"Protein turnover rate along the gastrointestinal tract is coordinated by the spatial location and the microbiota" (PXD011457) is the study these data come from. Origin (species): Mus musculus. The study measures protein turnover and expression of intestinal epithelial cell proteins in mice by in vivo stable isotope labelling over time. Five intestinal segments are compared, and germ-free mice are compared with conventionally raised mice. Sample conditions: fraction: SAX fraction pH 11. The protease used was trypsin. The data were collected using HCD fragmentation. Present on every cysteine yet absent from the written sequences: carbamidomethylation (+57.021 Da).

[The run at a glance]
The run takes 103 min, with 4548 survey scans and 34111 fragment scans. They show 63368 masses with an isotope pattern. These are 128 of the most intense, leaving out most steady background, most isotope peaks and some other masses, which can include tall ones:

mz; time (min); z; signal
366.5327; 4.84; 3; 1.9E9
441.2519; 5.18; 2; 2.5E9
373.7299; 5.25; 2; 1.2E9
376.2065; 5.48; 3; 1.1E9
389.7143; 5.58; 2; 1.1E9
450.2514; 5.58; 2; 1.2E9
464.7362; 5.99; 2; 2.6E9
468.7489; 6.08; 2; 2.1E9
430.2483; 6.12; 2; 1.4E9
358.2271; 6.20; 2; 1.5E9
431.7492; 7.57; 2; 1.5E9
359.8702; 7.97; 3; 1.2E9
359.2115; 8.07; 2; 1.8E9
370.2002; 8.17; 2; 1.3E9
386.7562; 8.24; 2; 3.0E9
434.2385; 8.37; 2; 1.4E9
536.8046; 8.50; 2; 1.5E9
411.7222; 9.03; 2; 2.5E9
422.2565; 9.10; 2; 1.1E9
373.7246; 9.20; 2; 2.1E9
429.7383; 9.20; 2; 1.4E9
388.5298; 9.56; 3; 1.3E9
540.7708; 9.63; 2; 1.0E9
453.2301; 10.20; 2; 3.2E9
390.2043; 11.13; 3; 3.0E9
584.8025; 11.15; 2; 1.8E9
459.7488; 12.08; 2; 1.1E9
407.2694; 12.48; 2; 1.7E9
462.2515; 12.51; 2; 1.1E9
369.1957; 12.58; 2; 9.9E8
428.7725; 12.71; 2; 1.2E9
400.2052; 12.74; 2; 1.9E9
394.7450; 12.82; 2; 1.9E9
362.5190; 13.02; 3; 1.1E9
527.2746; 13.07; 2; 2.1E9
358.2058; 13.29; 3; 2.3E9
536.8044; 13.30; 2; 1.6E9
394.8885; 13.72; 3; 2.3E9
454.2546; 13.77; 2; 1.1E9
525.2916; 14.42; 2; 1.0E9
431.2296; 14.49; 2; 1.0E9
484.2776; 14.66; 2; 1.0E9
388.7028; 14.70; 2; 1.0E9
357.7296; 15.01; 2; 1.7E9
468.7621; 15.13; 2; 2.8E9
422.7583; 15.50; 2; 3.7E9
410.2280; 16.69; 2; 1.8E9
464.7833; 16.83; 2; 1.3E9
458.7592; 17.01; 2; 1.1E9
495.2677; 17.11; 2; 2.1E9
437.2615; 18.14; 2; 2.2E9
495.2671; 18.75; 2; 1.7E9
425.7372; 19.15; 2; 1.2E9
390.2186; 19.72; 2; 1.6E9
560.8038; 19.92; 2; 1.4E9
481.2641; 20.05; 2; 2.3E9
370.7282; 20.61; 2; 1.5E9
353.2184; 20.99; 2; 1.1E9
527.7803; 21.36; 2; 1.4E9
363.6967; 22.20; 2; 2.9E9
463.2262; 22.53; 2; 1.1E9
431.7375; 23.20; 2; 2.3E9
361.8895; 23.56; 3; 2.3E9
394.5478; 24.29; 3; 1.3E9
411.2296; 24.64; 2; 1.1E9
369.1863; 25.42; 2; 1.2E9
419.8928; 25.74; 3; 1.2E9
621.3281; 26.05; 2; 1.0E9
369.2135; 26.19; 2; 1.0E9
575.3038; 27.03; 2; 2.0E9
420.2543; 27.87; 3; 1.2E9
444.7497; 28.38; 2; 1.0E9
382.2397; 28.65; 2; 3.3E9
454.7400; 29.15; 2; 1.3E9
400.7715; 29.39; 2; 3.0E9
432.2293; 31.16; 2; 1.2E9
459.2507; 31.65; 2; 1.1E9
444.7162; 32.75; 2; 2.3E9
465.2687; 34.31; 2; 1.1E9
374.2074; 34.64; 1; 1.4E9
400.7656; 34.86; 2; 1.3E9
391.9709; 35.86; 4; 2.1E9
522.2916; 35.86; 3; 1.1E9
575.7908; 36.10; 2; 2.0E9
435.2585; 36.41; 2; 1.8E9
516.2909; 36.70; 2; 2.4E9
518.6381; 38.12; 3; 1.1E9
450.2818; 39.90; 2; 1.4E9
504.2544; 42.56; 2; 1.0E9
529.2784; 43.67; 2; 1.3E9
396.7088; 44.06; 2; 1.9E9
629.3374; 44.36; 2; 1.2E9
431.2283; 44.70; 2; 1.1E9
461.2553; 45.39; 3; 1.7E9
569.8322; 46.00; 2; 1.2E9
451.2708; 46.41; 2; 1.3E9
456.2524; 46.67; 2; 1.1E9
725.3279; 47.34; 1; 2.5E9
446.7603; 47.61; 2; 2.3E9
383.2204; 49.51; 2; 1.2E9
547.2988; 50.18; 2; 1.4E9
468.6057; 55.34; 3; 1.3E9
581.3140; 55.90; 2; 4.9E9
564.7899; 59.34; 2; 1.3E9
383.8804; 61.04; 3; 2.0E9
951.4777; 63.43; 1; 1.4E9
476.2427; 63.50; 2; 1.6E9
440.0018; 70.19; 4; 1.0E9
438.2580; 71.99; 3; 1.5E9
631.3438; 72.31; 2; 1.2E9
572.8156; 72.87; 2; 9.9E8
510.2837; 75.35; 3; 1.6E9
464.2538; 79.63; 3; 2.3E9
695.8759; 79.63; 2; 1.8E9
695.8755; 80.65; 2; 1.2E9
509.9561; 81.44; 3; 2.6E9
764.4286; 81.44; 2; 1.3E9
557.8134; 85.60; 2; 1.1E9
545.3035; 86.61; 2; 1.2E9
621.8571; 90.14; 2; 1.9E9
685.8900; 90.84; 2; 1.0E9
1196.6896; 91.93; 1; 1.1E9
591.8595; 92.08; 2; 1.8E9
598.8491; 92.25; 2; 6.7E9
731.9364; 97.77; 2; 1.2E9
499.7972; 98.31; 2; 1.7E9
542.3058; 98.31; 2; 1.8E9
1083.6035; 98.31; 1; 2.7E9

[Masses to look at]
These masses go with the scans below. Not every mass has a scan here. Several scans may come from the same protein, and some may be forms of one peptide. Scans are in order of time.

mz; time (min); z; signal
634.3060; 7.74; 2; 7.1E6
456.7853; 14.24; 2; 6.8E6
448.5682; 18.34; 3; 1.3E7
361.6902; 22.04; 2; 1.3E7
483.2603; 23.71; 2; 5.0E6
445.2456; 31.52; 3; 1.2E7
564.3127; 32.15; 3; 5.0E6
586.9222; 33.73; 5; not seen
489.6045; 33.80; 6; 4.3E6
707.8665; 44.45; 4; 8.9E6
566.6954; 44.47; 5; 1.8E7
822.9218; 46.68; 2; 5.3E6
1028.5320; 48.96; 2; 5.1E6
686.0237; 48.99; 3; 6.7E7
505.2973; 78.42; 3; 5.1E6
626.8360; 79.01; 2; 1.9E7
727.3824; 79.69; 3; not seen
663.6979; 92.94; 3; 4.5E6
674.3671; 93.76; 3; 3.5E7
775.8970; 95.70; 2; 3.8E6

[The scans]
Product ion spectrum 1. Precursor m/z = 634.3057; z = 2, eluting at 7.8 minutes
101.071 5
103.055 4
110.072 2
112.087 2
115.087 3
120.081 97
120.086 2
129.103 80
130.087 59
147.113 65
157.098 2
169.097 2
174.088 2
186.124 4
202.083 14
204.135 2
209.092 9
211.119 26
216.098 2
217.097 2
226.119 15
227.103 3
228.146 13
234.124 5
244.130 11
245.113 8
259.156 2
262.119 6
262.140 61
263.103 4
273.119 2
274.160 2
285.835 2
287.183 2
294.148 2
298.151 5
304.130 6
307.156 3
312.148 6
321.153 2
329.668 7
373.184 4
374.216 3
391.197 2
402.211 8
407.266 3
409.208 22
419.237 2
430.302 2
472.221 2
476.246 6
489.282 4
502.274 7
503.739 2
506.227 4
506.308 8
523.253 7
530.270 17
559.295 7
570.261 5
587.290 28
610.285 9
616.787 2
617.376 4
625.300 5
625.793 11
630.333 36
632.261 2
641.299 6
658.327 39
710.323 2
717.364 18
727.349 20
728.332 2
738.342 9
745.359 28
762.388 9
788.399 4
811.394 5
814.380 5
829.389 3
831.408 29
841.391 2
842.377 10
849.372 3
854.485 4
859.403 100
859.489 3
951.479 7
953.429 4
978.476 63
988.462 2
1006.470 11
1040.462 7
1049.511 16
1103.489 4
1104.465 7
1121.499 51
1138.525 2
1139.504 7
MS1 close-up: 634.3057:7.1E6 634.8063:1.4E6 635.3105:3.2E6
Top candidate: ARSSQGASNFDK
How sure: confident, 99%
Could also be: none
Marked peaks: immonium Q 101.071; immonium R-NH3 112.087; immonium F 120.081; y1-H2O 129.103; y1-NH3 130.087; y1 147.113; int SN-CO 174.088; int SN 202.083; b2-NH3 211.119; int SQ 216.098; b2 228.146; int NF-CO 234.124; y2-H2O 244.130; y2-NH3 245.113; int NF 262.119; y2 262.140; int FD 263.103; int SQG 273.119; a3 287.183; b6 2+ 294.148; b3-NH3 298.151; b7-NH3 2+ 321.153; b7 2+ 329.668; b8 2+ 373.184; a4 374.216; y3-H2O 391.197; b4 402.211; y3 409.208; a5 502.274; b10 2+ 503.739; y4-NH3 506.227; y4 523.253; b5 530.270; a6 559.295; b6-NH3 570.261; b6 587.290; y5 610.285; prec-H2O 2+ 625.300; prec-NH3 2+ 625.793; a7 630.333; b7-NH3 641.299; b7 658.327; a8 717.364; b8-H2O 727.349; b8-NH3 728.332; y7 738.342; b8 745.359; a9 831.408; b9-H2O 841.391; b9-NH3 842.377; y8-NH3 849.372; b9 859.403; y9 953.429; a10 978.476; b10-H2O 988.462; b10 1006.470; y10 1040.462; b11-H2O 1103.489; b11-NH3 1104.465; b11 1121.499

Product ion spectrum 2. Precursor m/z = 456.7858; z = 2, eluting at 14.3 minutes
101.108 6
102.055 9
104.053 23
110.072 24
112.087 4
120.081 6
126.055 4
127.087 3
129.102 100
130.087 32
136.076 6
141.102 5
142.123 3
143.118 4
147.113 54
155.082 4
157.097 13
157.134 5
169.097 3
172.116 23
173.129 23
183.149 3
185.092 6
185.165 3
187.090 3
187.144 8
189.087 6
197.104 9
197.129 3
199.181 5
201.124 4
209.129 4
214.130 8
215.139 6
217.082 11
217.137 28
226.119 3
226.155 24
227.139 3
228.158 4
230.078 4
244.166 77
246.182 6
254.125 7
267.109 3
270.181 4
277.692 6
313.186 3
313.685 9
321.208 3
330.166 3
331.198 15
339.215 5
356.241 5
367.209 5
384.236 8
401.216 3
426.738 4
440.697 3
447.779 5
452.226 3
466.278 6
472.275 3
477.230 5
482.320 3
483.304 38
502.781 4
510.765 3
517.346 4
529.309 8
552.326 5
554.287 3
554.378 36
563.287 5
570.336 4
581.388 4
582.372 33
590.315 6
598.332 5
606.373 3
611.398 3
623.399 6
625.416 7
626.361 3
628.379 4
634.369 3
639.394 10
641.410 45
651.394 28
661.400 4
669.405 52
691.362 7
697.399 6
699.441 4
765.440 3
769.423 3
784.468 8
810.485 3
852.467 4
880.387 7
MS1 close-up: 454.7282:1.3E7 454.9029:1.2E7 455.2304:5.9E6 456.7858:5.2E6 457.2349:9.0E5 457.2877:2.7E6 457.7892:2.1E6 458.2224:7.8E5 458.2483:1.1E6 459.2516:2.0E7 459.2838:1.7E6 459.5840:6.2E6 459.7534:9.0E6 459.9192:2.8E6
Top candidate: GRGLVVSPK
How sure: confident, 99%
Could also be: none
Marked peaks: immonium K 101.108; immonium R-NH3 112.087; y1-H2O 129.102; y1-NH3 130.087; y1 147.113; b2-NH3 197.104; b2 214.130; y2-H2O 226.155; y2-NH3 227.139; y2 244.166; b3-NH3 254.125; int GLV 270.181; y3-H2O 313.186; y3 331.198; a4 356.241; b4-NH3 367.209; b4 384.236; prec-H2O 2+ 447.779; b5-NH3 466.278; b5 483.304; a6 554.378; b6 582.372; a7 641.410; b7-H2O 651.394; b7 669.405; y7 699.441
Likely also present: MIASDSHRPEVK, charge 3, m/z 457.24; its peaks: y2 246.182; y4 472.275; y5 628.379; y6 765.440; y7 852.467

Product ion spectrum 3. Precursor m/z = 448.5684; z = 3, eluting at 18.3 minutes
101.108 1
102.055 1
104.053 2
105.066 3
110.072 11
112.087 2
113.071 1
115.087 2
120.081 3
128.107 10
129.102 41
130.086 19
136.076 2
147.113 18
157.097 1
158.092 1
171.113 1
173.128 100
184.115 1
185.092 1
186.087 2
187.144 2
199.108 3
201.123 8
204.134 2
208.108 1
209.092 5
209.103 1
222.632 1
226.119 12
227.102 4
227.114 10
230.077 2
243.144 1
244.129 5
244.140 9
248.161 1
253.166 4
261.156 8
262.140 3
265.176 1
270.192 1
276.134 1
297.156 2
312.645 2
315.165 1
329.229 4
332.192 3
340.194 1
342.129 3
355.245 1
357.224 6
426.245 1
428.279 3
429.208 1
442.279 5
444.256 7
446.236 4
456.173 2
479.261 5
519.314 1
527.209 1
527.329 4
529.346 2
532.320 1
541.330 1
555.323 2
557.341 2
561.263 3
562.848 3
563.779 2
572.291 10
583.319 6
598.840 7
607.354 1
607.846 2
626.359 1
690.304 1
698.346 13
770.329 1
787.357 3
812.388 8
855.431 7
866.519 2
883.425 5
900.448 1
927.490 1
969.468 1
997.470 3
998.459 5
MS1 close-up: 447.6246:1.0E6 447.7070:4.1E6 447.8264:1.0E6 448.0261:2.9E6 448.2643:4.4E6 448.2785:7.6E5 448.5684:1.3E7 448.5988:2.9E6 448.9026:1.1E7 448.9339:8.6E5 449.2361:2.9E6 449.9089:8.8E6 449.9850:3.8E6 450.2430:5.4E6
Top candidate: SISRIPEDNANK
How sure: confident, 99%
Could also be: none
Marked peaks: immonium K 101.108; immonium E 102.055; immonium R-NH3 112.087; y1-H2O 129.102; y1-NH3 130.086; y1 147.113; int NA-CO 158.092; a2 173.128; int NA 186.087; int PE-CO 199.108; b2 201.123; int PE-H2O 209.092; b4 2+ 222.632; int PE 227.102; int DN 230.077; y2-H2O 243.144; y2-NH3 244.129; int SR 244.140; y2 261.156; int RI 270.192; y3-NH3 315.165; y3 332.192; int PED 342.129; int ISR 357.224; b4-H2O 426.245; y4-NH3 429.208; b4 444.256; y4 446.236; int PEDN 456.173; int PEDNA 527.209; a5 529.346; b5 557.341; y5 561.263; y10-NH3 2+ 563.779; y10 2+ 572.291; y6 690.304; y7-NH3 770.329; y7 787.357; y8 900.448

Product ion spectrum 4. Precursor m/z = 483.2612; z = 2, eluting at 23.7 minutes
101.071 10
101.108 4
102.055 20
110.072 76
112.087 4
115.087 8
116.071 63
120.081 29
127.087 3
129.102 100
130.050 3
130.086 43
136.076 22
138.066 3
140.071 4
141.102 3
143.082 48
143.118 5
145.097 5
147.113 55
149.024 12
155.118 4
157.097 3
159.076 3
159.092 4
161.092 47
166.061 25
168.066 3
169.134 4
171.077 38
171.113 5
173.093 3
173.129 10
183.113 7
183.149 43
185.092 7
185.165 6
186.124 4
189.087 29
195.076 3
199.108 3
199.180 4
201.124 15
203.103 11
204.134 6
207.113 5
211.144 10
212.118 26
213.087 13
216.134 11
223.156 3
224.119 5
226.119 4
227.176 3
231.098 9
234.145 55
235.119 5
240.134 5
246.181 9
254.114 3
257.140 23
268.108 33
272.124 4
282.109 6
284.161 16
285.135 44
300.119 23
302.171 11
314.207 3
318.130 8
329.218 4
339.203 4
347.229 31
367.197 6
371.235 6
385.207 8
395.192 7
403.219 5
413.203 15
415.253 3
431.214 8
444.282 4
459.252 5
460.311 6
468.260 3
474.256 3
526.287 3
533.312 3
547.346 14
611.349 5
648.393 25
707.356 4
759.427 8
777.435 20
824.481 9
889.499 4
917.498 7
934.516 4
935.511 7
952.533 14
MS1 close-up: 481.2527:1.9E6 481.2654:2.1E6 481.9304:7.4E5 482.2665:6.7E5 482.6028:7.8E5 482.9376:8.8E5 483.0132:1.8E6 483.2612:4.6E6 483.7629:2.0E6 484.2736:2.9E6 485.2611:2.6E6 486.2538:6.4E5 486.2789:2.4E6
Top candidate: STETSIISK
How sure: confident, 99%
Could also be: none
Marked peaks: immonium K 101.108; immonium E 102.055; y1-H2O 129.102; y1-NH3 130.086; y1 147.113; a2 161.092; b2-H2O 171.077; b2 189.087; y2-H2O 216.134; y2 234.145; int TSI-H2O 284.161; b3-H2O 300.119; int TSI 302.171; int SII 314.207; b3 318.130; y3-H2O 329.218; y3 347.229; int TSII 415.253; int ETSI 431.214; y4 460.311; prec-H2O 2+ 474.256; y5 547.346; y6 648.393; y7-H2O 759.427; y7 777.435

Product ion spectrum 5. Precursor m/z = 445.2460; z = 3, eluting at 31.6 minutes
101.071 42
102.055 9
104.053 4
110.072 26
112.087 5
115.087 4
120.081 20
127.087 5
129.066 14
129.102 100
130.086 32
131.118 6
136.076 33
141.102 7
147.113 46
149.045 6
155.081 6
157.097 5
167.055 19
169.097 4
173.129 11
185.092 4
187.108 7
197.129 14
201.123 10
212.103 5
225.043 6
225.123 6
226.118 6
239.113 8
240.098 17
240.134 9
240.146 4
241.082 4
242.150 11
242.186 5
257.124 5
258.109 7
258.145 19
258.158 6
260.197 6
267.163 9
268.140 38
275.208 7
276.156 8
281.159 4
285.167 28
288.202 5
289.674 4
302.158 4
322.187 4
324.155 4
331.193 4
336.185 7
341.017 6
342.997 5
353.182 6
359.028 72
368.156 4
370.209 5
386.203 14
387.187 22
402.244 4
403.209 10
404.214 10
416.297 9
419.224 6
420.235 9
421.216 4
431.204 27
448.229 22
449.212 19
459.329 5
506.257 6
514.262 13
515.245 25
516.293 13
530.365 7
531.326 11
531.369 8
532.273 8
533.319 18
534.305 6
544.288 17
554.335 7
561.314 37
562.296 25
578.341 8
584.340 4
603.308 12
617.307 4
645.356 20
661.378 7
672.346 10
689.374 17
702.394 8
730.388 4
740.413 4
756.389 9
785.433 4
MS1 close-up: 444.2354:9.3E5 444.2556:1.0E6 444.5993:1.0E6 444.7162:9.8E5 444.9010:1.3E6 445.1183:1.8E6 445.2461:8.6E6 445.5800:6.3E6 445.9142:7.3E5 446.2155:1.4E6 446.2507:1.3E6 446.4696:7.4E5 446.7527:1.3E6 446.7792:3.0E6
Top candidate: QRYLQLQQEK
How sure: confident, 99%
Could also be: none
Marked peaks: a1 101.071; immonium E 102.055; immonium R-NH3 112.087; y1-H2O 129.102; y1-NH3 130.086; immonium Y 136.076; y1 147.113; int QE-H2O 240.098; int LQ 242.150; int QQ 257.124; int QE 258.109; y2-H2O 258.145; b2-NH3 268.140; y2 276.156; b4 2+ 281.159; b2 285.167; b5-H2O 2+ 336.185; int QLQ 370.209; y3-H2O 386.203; y3-NH3 387.187; y3 404.214; a3 420.235; b3-NH3 431.204; b3 448.229; y4-H2O 514.262; y4-NH3 515.245; y4 532.273; a4 533.319; b4-NH3 544.288; b4 561.314; y5 645.356; a5 661.378; b5-NH3 672.346; b5 689.374; y6-NH3 756.389; b6-NH3 785.433

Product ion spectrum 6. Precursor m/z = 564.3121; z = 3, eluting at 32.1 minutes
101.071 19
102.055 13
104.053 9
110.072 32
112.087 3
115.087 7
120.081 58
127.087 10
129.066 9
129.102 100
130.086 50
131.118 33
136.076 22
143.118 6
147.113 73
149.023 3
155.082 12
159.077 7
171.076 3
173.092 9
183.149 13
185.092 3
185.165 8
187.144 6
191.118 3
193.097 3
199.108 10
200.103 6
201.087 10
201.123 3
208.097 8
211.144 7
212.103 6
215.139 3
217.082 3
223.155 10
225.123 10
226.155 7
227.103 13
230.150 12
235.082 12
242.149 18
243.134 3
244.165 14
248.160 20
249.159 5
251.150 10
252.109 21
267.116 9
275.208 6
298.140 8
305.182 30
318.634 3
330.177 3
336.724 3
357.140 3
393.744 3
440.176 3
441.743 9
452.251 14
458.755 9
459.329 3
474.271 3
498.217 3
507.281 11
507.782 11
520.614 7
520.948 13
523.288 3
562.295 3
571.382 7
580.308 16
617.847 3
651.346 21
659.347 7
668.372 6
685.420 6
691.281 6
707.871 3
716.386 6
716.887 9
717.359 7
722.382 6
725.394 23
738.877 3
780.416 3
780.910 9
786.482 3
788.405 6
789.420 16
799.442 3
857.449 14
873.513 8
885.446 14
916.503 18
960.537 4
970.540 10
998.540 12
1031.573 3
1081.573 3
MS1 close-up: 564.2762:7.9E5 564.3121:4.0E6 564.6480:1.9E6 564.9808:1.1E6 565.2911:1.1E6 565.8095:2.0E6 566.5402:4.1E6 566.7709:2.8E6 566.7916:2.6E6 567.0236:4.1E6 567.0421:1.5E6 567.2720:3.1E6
Top candidate: IQNTKRDLAAGAFGTK
How sure: confident, 99%
Could also be: none
Marked peaks: immonium Q 101.071; immonium R-NH3 112.087; immonium F 120.081; y1-H2O 129.102; y1-NH3 130.086; y1 147.113; int AAG 200.103; b2-NH3 225.123; y2-H2O 230.150; b2 242.149; y2 248.160; y3 305.182; y4 452.251; y5 523.288; y6-H2O 562.295; y6 580.308; y12 2+ 617.847; y7 651.346; y13 2+ 668.372; y14-H2O 2+ 716.386; y14-NH3 2+ 716.887; y8 722.382; y14 2+ 725.394; y15-H2O 2+ 780.416; y15-NH3 2+ 780.910; y15 2+ 789.420

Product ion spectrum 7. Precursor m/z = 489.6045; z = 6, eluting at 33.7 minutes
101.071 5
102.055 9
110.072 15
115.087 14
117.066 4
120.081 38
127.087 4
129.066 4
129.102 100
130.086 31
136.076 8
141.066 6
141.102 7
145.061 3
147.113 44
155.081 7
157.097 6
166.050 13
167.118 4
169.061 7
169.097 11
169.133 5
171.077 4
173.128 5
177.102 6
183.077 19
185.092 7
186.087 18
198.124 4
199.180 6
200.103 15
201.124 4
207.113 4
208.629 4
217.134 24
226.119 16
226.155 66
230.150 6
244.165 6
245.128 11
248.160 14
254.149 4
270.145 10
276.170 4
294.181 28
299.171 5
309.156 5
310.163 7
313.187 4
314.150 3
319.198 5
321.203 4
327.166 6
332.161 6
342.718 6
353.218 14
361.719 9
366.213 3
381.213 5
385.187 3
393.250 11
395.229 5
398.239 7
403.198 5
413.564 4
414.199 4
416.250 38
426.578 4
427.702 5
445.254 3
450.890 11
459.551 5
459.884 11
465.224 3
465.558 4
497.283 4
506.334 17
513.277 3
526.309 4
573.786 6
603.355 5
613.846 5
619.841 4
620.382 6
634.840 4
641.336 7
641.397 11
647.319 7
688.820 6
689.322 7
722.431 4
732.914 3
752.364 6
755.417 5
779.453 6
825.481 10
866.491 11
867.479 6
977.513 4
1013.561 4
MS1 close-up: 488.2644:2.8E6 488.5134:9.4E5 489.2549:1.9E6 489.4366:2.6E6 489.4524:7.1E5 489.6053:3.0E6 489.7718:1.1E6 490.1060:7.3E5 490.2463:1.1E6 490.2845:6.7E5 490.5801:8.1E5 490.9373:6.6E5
Top candidate: AQSGPVRSGPKPFSAPKPQTSPSPKPATK via the M+2 peak
How sure: probable, 90%
Could also be: none
Marked peaks: immonium Q 101.071; immonium F 120.081; y1-H2O 129.102; y1-NH3 130.086; y1 147.113; b2-NH3 183.077; b2 200.103; y4 2+ 208.629; y2-H2O 230.150; y2 248.160; int GPV 254.149; int PAT 270.145; int PQT-H2O 309.156; int SPK 313.187; int PFS-H2O 314.150; y3 319.198; y6 2+ 321.203; int PQT 327.166; int PFS 332.161; y11 3+ 381.213; y4-H2O 398.239; int PFSA 403.198; y12 3+ 413.564; int PQTS 414.199; y4 416.250; int PVRSG 497.283; y12 2+ 619.841; y6 641.397; y8 825.481; y10 1013.561

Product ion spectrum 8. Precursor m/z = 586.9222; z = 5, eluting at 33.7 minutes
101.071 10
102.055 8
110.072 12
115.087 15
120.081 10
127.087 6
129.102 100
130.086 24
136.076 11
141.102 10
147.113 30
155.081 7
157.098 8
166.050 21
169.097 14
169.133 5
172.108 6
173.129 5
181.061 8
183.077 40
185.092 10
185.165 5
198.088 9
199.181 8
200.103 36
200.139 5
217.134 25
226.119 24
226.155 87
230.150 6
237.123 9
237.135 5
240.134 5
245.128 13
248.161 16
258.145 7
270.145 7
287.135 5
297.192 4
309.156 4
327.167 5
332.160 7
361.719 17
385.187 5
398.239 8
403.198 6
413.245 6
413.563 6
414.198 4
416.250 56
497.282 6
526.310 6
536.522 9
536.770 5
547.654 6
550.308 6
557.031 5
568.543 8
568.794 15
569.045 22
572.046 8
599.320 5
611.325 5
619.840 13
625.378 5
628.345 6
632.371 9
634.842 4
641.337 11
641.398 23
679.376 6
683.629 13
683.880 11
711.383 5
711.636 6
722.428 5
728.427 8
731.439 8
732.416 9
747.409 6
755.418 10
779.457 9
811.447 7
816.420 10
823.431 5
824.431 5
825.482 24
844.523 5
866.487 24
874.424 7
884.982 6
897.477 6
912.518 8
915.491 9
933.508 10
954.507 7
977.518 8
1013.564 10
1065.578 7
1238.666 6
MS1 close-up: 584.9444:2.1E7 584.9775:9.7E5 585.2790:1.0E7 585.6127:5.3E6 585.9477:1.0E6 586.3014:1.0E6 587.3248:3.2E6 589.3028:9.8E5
Top candidate: AQSGPVRSGPKPFSAPKPQTSPSPKPATK
How sure: confident, 99%
Could also be: none
Marked peaks: immonium Q 101.071; immonium F 120.081; y1-H2O 129.102; y1-NH3 130.086; y1 147.113; a2 172.108; b2-NH3 183.077; b2 200.103; y2-H2O 230.150; y2 248.161; int PAT 270.145; b3 287.135; int APK 297.192; int PQT-H2O 309.156; int PQT 327.167; int PFS 332.160; y4-H2O 398.239; int PFSA 403.198; y8 2+ 413.245; y12 3+ 413.563; int PQTS 414.198; y4 416.250; int PVRSG 497.282; y12-NH3 2+ 611.325; y12 2+ 619.840; int PKPFSA 628.345; y6 641.398; y7 728.427; y14 2+ 732.416; y16 2+ 811.447; y8 825.482; y17 2+ 884.982; y9 912.518; y18 2+ 933.508; y10 1013.564; b11 1065.578; y12 1238.666

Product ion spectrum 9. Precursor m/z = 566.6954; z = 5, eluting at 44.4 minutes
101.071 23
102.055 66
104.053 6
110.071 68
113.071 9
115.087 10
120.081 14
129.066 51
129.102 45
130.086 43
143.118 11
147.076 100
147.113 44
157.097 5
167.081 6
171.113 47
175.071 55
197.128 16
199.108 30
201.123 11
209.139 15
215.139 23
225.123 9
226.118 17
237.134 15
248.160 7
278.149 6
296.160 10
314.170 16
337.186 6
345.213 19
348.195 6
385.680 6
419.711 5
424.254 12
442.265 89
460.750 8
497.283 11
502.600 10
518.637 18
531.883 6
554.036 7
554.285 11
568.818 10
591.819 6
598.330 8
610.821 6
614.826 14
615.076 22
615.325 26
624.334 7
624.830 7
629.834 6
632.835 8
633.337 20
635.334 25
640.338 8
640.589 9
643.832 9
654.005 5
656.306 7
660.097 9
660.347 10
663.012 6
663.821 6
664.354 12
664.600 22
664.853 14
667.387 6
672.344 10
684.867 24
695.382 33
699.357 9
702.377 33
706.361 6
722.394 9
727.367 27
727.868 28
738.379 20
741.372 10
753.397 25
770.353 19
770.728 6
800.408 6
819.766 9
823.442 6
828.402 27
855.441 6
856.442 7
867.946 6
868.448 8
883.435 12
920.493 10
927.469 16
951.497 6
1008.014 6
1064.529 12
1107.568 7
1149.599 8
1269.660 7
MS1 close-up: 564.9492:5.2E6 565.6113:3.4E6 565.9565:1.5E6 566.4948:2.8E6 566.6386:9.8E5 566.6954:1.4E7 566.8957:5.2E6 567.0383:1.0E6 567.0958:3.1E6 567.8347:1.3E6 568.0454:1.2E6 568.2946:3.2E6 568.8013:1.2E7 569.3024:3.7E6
Top candidate: SSPTPRATAPQTQHVSPMRQVEPPTK via the M+1 peak
How sure: probable, 90%
Could also be: none
Marked peaks: immonium Q 101.071; immonium E 102.055; immonium M 104.053; immonium H 110.071; y1-H2O 129.102; y1-NH3 130.086; a2 147.076; y1 147.113; b2 175.071; y2 248.160; int PTP-H2O 278.149; int PTP 296.160; y3 345.213; y4-H2O 424.254; y4 442.265; int PRATA 497.283; y13 3+ 502.600; y5-NH3 554.285; y10 2+ 591.819; y11 2+ 635.334; y17 3+ 654.005; y12 2+ 684.867; int PMRQVE 741.372; y13 2+ 753.397; y15 2+ 867.946; y15 2+ isotope 868.448; y11 1269.660

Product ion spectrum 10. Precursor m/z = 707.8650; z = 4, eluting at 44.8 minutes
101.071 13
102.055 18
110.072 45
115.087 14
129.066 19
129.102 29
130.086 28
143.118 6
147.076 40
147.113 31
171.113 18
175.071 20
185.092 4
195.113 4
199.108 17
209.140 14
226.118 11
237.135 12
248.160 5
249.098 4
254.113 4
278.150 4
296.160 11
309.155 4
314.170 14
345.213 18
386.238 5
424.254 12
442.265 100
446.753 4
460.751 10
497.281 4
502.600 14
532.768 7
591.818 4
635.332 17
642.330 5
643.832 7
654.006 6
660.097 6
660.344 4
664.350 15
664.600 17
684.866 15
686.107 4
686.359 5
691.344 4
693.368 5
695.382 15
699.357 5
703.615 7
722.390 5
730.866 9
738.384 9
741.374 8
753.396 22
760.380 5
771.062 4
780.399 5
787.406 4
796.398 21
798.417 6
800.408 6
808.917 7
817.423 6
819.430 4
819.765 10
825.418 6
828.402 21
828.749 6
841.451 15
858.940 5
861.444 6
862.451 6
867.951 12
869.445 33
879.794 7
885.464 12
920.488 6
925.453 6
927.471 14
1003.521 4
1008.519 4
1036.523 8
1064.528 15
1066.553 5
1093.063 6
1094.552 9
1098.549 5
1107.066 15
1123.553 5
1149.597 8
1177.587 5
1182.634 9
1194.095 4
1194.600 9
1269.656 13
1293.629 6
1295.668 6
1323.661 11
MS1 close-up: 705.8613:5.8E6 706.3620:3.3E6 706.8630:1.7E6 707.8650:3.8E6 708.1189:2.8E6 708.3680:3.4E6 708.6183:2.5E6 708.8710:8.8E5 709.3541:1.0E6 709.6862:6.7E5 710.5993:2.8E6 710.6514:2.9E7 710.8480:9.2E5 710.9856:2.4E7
Top candidate: SSPTPRATAPQTQHVSPMRQVEPPTK
How sure: confident, 99%
Could also be: none
Marked peaks: immonium Q 101.071; immonium E 102.055; immonium H 110.072; y1-H2O 129.102; y1-NH3 130.086; a2 147.076; y1 147.113; int PT-CO 171.113; b2 175.071; int SP 185.092; int PP 195.113; int PT 199.108; int HV-CO 209.140; int PQ 226.118; int HV 237.135; y2 248.160; b3-H2O 254.113; int PTP-H2O 278.150; int PTP 296.160; y3 345.213; y4-H2O 424.254; y4 442.265; int PRATA 497.281; y13 3+ 502.600; y10 2+ 591.818; y11 2+ 635.332; y17 3+ 654.006; y24 4+ 664.350; y24 4+ isotope 664.600; y12 2+ 684.866; y25 4+ 686.107; y25 4+ isotope 686.359; prec-NH3 4+ 703.615; b14 2+ 730.866; int PMRQVE 741.374; y13 2+ 753.396; b15 2+ 780.399; b22 3+ 796.398; y14-NH3 2+ 808.917; y14 2+ 817.423; y22 3+ 819.430; y22 3+ isotope 819.765; b23 3+ 828.749; a9 841.451; y15-H2O 2+ 858.940; y15 2+ 867.951; b9 869.445; y24 3+ 885.464; y19 2+ 1066.553; y20-H2O 2+ 1093.063; b11 1094.552; b12-H2O 1177.587; y10 1182.634; b22 2+ 1194.095; b22 2+ isotope 1194.600; y11 1269.656; a13 1295.668; b13 1323.661

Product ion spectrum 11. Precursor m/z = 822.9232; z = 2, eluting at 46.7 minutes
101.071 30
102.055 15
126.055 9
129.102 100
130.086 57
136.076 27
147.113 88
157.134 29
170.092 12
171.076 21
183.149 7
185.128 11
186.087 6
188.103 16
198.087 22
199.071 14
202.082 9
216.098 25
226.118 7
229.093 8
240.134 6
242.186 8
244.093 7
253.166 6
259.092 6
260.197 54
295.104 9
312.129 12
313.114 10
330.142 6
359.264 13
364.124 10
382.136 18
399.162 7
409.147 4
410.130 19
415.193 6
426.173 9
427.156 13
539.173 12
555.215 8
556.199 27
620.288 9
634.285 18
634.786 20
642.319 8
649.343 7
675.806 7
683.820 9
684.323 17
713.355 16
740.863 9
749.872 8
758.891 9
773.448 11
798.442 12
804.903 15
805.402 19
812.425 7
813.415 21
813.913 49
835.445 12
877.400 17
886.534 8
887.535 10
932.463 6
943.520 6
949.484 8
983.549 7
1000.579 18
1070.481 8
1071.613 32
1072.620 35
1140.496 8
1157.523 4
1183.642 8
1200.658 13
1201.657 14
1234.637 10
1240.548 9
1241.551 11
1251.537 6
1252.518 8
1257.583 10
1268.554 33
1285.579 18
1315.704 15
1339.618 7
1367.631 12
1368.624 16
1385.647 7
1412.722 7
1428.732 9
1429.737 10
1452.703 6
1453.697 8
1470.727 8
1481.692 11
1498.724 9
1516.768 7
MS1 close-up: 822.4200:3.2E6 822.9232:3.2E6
Top candidate: QSNNEANLREEVLK via the M+1 peak
How sure: probable, 90%
Could also be: none
Marked peaks: a1 101.071; immonium E 102.055; y1-H2O 129.102; y1-NH3 130.086; y1 147.113; int AN 186.087; a2 188.103; b2-H2O 198.087; b2-NH3 199.071; int SN 202.082; b2 216.098; int NN 229.093; y2-H2O 242.186; int NE 244.093; int EE 259.092; y2 260.197; b3-H2O 312.129; b3-NH3 313.114; b3 330.142; y3 359.264; int REE 415.193; b4-H2O 426.173; b4-NH3 427.156; b5-H2O 555.215; b5-NH3 556.199; b11-H2O 2+ 634.285; b11-NH3 2+ 634.786; y11-NH3 2+ 649.343; b12-H2O 2+ 683.820; b12-H2O 2+ isotope 684.323; b13-NH3 2+ 740.863; y13-NH3 2+ 749.872; y6 773.448; prec-H2O 2+ 813.415; prec-NH3 2+ 813.913; y7 886.534; y7 isotope 887.535; y8-NH3 983.549; y8 1000.579; y9 1071.613; y9 isotope 1072.620; y10-NH3 1183.642; y10 1200.658; y10 isotope 1201.657; a11 1257.583; b11-NH3 1268.554; b11 1285.579; b12-NH3 1367.631; b12-NH3 isotope 1368.624; y12 1428.732; y12 isotope 1429.737

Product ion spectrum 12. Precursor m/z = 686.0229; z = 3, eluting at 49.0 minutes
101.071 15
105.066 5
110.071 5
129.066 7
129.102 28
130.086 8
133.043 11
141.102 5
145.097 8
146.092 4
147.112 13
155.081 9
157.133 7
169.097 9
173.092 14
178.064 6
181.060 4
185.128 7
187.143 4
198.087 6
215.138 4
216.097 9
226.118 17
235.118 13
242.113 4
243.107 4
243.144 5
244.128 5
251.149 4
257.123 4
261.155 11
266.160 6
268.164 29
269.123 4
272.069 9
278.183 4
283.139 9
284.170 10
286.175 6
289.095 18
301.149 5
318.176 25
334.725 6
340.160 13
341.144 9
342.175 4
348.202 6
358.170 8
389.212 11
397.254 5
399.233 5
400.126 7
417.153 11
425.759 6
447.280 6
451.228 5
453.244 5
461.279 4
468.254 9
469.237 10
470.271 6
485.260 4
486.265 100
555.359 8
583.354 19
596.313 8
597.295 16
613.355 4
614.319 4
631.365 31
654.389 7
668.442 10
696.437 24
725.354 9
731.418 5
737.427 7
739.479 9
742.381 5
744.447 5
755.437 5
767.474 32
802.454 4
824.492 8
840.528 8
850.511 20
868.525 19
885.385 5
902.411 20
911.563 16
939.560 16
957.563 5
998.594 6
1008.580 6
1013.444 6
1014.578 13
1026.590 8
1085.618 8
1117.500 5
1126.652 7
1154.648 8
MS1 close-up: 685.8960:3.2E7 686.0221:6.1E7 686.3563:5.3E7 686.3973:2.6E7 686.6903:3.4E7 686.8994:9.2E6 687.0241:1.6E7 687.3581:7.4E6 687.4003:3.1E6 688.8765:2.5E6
Top candidate: LERALLATASQCQQPAGNK
How sure: confident, 99%
Could also be: none
Marked peaks: immonium Q 101.071; int AG 129.066; y1-H2O 129.102; y1-NH3 130.086; immonium C(cam) 133.043; int PA-CO 141.102; int AT-CO 145.097; y1 147.112; int AT-H2O 155.081; int AL-CO 157.133; int PA 169.097; int AT 173.092; int AL 185.128; int SQ-H2O 198.087; a2 215.138; int SQ 216.097; int QP 226.118; int AGN 243.107; y2-H2O 243.144; y2-NH3 244.128; int QQ 257.123; y2 261.155; int LAT-H2O 268.164; int LAT 286.175; int QC 289.095; y3-NH3 301.149; y3 318.176; int PAGN 340.160; y4 389.212; b3 399.233; int QCQ 417.153; b8-H2O 2+ 425.759; b4-NH3 453.244; b9-H2O 2+ 461.279; y5-NH3 469.237; b4 470.271; y5 486.265; a5 555.359; b5 583.354; y6-NH3 597.295; y6 614.319; a6 668.442; b6 696.437; y7-NH3 725.354; a7 739.479; y7 742.381; b7 767.474; a8 840.528; b8-H2O 850.511; b8 868.525; y8-NH3 885.385; y8 902.411; a9 911.563; b9 939.560; a10 998.594; b10-H2O 1008.580; y9-NH3 1013.444; b10 1026.590; y10 1117.500; a11 1126.652; b11 1154.648

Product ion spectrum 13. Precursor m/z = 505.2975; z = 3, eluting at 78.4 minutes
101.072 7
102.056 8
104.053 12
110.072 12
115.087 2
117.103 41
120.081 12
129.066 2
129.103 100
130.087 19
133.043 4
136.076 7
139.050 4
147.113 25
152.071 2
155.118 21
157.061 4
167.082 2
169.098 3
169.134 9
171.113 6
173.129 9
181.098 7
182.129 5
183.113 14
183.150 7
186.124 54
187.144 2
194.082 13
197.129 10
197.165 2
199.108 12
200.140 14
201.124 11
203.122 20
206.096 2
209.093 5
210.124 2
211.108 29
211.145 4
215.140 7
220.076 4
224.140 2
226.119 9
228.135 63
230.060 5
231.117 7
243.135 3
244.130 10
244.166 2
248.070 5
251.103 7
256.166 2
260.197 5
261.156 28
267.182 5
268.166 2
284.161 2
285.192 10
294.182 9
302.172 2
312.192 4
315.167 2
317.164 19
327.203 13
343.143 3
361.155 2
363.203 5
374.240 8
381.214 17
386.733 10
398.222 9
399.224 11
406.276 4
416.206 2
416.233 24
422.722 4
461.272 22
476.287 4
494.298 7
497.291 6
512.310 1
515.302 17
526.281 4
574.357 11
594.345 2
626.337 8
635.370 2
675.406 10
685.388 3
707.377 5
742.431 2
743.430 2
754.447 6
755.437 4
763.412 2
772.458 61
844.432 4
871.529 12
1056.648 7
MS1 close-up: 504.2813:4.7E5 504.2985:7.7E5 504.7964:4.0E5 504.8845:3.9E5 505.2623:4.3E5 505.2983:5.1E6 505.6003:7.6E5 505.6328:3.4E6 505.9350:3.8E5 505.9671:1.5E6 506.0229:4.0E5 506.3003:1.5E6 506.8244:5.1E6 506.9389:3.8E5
Top candidate: VQVMGKVPTISINK
How sure: confident, 99%
Could also be: none
Marked peaks: immonium Q 101.072; immonium M 104.053; y1-H2O 129.103; y1-NH3 130.087; y1 147.113; a2 200.140; b2-H2O 210.124; b2-NH3 211.108; b2 228.135; y2-NH3 244.130; y2 261.156; int TIS-H2O 284.161; int GKV 285.192; int PTI-H2O 294.182; int TIS 302.172; int PTI 312.192; int SIN 315.167; int MGK 317.164; b3 327.203; b7-NH3 2+ 363.203; y3 374.240; y7 2+ 386.733; int PTIS 399.224; int VMGK 416.233; y4 461.272; int PTISI 512.310; y5 574.357; y11 2+ 594.345; b6-NH3 626.337; y12-NH3 2+ 635.370; y6 675.406; b7 742.431; y7-H2O 754.447; y7-NH3 755.437; y7 772.458; y8 871.529; y10 1056.648

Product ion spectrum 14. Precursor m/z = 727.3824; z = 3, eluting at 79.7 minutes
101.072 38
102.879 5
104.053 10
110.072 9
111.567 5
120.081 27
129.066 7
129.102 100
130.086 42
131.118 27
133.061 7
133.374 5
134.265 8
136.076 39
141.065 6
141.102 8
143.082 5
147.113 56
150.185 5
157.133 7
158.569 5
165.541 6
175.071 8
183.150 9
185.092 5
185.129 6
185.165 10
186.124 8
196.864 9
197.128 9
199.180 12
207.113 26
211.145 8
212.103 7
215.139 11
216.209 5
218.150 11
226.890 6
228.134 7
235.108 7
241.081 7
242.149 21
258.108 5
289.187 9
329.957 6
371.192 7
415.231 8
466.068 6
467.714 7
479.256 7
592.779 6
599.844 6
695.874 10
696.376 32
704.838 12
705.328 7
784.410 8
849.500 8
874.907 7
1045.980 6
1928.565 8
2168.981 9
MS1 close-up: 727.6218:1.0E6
Top candidate: no reliable match

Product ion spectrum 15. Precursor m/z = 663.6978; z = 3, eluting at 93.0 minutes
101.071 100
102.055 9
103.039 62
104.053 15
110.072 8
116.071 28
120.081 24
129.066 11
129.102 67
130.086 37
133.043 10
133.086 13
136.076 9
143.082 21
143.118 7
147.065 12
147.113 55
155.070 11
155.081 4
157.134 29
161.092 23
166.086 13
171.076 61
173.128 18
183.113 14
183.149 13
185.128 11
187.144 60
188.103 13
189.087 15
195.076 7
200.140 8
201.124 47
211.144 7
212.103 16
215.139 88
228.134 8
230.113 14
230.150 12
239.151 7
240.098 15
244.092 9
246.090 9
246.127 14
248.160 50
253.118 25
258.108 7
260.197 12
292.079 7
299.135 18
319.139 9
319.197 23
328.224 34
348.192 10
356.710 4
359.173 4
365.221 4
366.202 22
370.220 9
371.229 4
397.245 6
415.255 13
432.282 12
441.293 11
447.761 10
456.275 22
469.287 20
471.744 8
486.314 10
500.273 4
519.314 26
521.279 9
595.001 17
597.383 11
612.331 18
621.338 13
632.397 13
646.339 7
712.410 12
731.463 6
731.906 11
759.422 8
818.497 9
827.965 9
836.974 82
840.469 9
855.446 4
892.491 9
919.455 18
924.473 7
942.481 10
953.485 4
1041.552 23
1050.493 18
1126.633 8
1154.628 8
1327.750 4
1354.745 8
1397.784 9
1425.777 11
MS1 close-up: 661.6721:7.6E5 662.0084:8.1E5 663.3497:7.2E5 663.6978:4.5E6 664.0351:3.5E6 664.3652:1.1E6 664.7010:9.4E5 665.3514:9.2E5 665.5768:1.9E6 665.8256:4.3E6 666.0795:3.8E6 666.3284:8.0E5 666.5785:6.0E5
Top candidate: STQPLNTRCLSVISLATK
How sure: confident, 99%
Could also be: none
Marked peaks: immonium Q 101.071; y2-NH3 2+ 116.071; y1-H2O 129.102; y1-NH3 130.086; immonium C(cam) 133.043; y1 147.113; a2 161.092; b2-H2O 171.076; b2 189.087; y2-H2O 230.150; y2 248.160; b3-H2O 299.135; y3 319.197; y4-NH3 415.255; y4 432.282; y5 519.314; y6 632.397; y7 731.463; y13 2+ 731.906; y8 818.497; y15-H2O 2+ 827.965; y15 2+ 836.974; y16-NH3 2+ 892.491
Likely also present: VRNVKDQVMCIEQEIK, charge 3, m/z 663.68; its peaks: y2 260.197; b3 370.220; b4 469.287; b5 597.383; y5 646.339; b6 712.410; y6 759.422; b7 840.469; y7 919.455; y8 1050.493

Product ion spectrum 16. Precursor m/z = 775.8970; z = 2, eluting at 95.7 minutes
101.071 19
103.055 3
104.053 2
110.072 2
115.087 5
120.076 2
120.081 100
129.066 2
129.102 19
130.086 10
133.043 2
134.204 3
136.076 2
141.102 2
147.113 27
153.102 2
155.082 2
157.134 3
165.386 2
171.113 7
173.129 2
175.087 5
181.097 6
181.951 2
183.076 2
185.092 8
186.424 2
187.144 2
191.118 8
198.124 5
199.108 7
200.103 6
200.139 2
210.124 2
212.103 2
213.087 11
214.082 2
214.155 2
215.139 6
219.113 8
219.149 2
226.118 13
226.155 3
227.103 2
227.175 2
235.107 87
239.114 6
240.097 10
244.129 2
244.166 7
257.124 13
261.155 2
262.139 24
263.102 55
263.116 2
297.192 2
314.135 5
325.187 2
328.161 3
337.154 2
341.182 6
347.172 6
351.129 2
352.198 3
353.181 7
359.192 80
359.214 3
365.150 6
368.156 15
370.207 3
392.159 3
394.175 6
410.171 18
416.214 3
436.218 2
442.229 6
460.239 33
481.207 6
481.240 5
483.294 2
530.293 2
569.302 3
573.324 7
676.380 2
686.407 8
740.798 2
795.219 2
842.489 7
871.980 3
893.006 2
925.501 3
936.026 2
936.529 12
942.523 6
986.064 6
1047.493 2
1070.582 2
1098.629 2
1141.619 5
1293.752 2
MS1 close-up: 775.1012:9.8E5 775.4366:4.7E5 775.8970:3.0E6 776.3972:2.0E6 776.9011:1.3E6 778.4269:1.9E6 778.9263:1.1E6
Top candidate: DFFAQQQLLTPDK
How sure: confident, 99%
Could also be: none
Marked peaks: immonium Q 101.071; immonium F 120.081; y1-H2O 129.102; y1-NH3 130.086; y1 147.113; int TP-CO 171.113; int TP-H2O 181.097; int PD-CO 185.092; int LT-CO 187.144; int FA-CO 191.118; int TP 199.108; int AQ 200.103; int PD 213.087; int LT 215.139; int FA 219.113; int LL 227.175; a2 235.107; y2-H2O 244.129; int QQ 257.124; y2 262.139; b2 263.102; int TPD 314.135; int AQQ 328.161; y3-H2O 341.182; int FAQ 347.172; y3 359.192; int QQL 370.207; b3-H2O 392.159; b3 410.171; y4-H2O 442.229; y4 460.239; b4 481.207; int QQLL 483.294; y5 573.324; y6 686.407; y8-NH3 925.501; y8 942.523; y9 1070.582; y10 1141.619

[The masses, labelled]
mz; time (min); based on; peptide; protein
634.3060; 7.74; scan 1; ARSSQGASNFDK; Wapl
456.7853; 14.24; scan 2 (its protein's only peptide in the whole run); GRGLVVSPK; Txnl4a (rests on one peptide)
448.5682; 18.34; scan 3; SISRIPEDNANK; Wapl
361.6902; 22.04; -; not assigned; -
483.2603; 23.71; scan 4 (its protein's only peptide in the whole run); STETSIISK; Atrx (rests on one peptide)
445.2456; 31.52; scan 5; QRYLQLQQEK; Golim4
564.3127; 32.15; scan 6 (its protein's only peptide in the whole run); IQNTKRDLAAGAFGTK; Hltf (rests on one peptide)
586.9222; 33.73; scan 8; AQSGPVRSGPKPFSAPKPQTSPSPKPATK; Cap1
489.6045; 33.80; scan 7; AQSGPVRSGPKPFSAPKPQTSPSPKPATK via the M+2 peak; Cap1
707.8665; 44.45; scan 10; SSPTPRATAPQTQHVSPMRQVEPPTK; Eef1d
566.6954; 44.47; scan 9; SSPTPRATAPQTQHVSPMRQVEPPTK via the M+1 peak; Eef1d
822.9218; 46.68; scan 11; QSNNEANLREEVLK via the M+1 peak; Pdcd6ip
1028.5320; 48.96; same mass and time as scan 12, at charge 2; LERALLATASQCQQPAGNK; Cap1
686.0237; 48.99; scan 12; LERALLATASQCQQPAGNK; Cap1
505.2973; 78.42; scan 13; VQVMGKVPTISINK; Cap1
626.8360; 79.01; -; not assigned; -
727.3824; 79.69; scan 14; not assigned; -
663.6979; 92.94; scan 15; STQPLNTRCLSVISLATK; Wapl
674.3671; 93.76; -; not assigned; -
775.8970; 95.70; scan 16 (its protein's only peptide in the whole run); DFFAQQQLLTPDK; Ciao3 (rests on one peptide)

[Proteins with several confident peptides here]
- Scans 1, 3 and 15: 3 peptides of Wings apart-like protein homolog (Wapl, Q65Z40). These scans cover residues 146-157, 310-321 and 676-693 of its 1200 residues.
- Scans 7, 8, 12 and 13: 3 peptides of Adenylyl cyclase-associated protein 1 (Cap1, P40124). These scans cover residues 81-99, 287-315 and 398-411 of its 474 residues.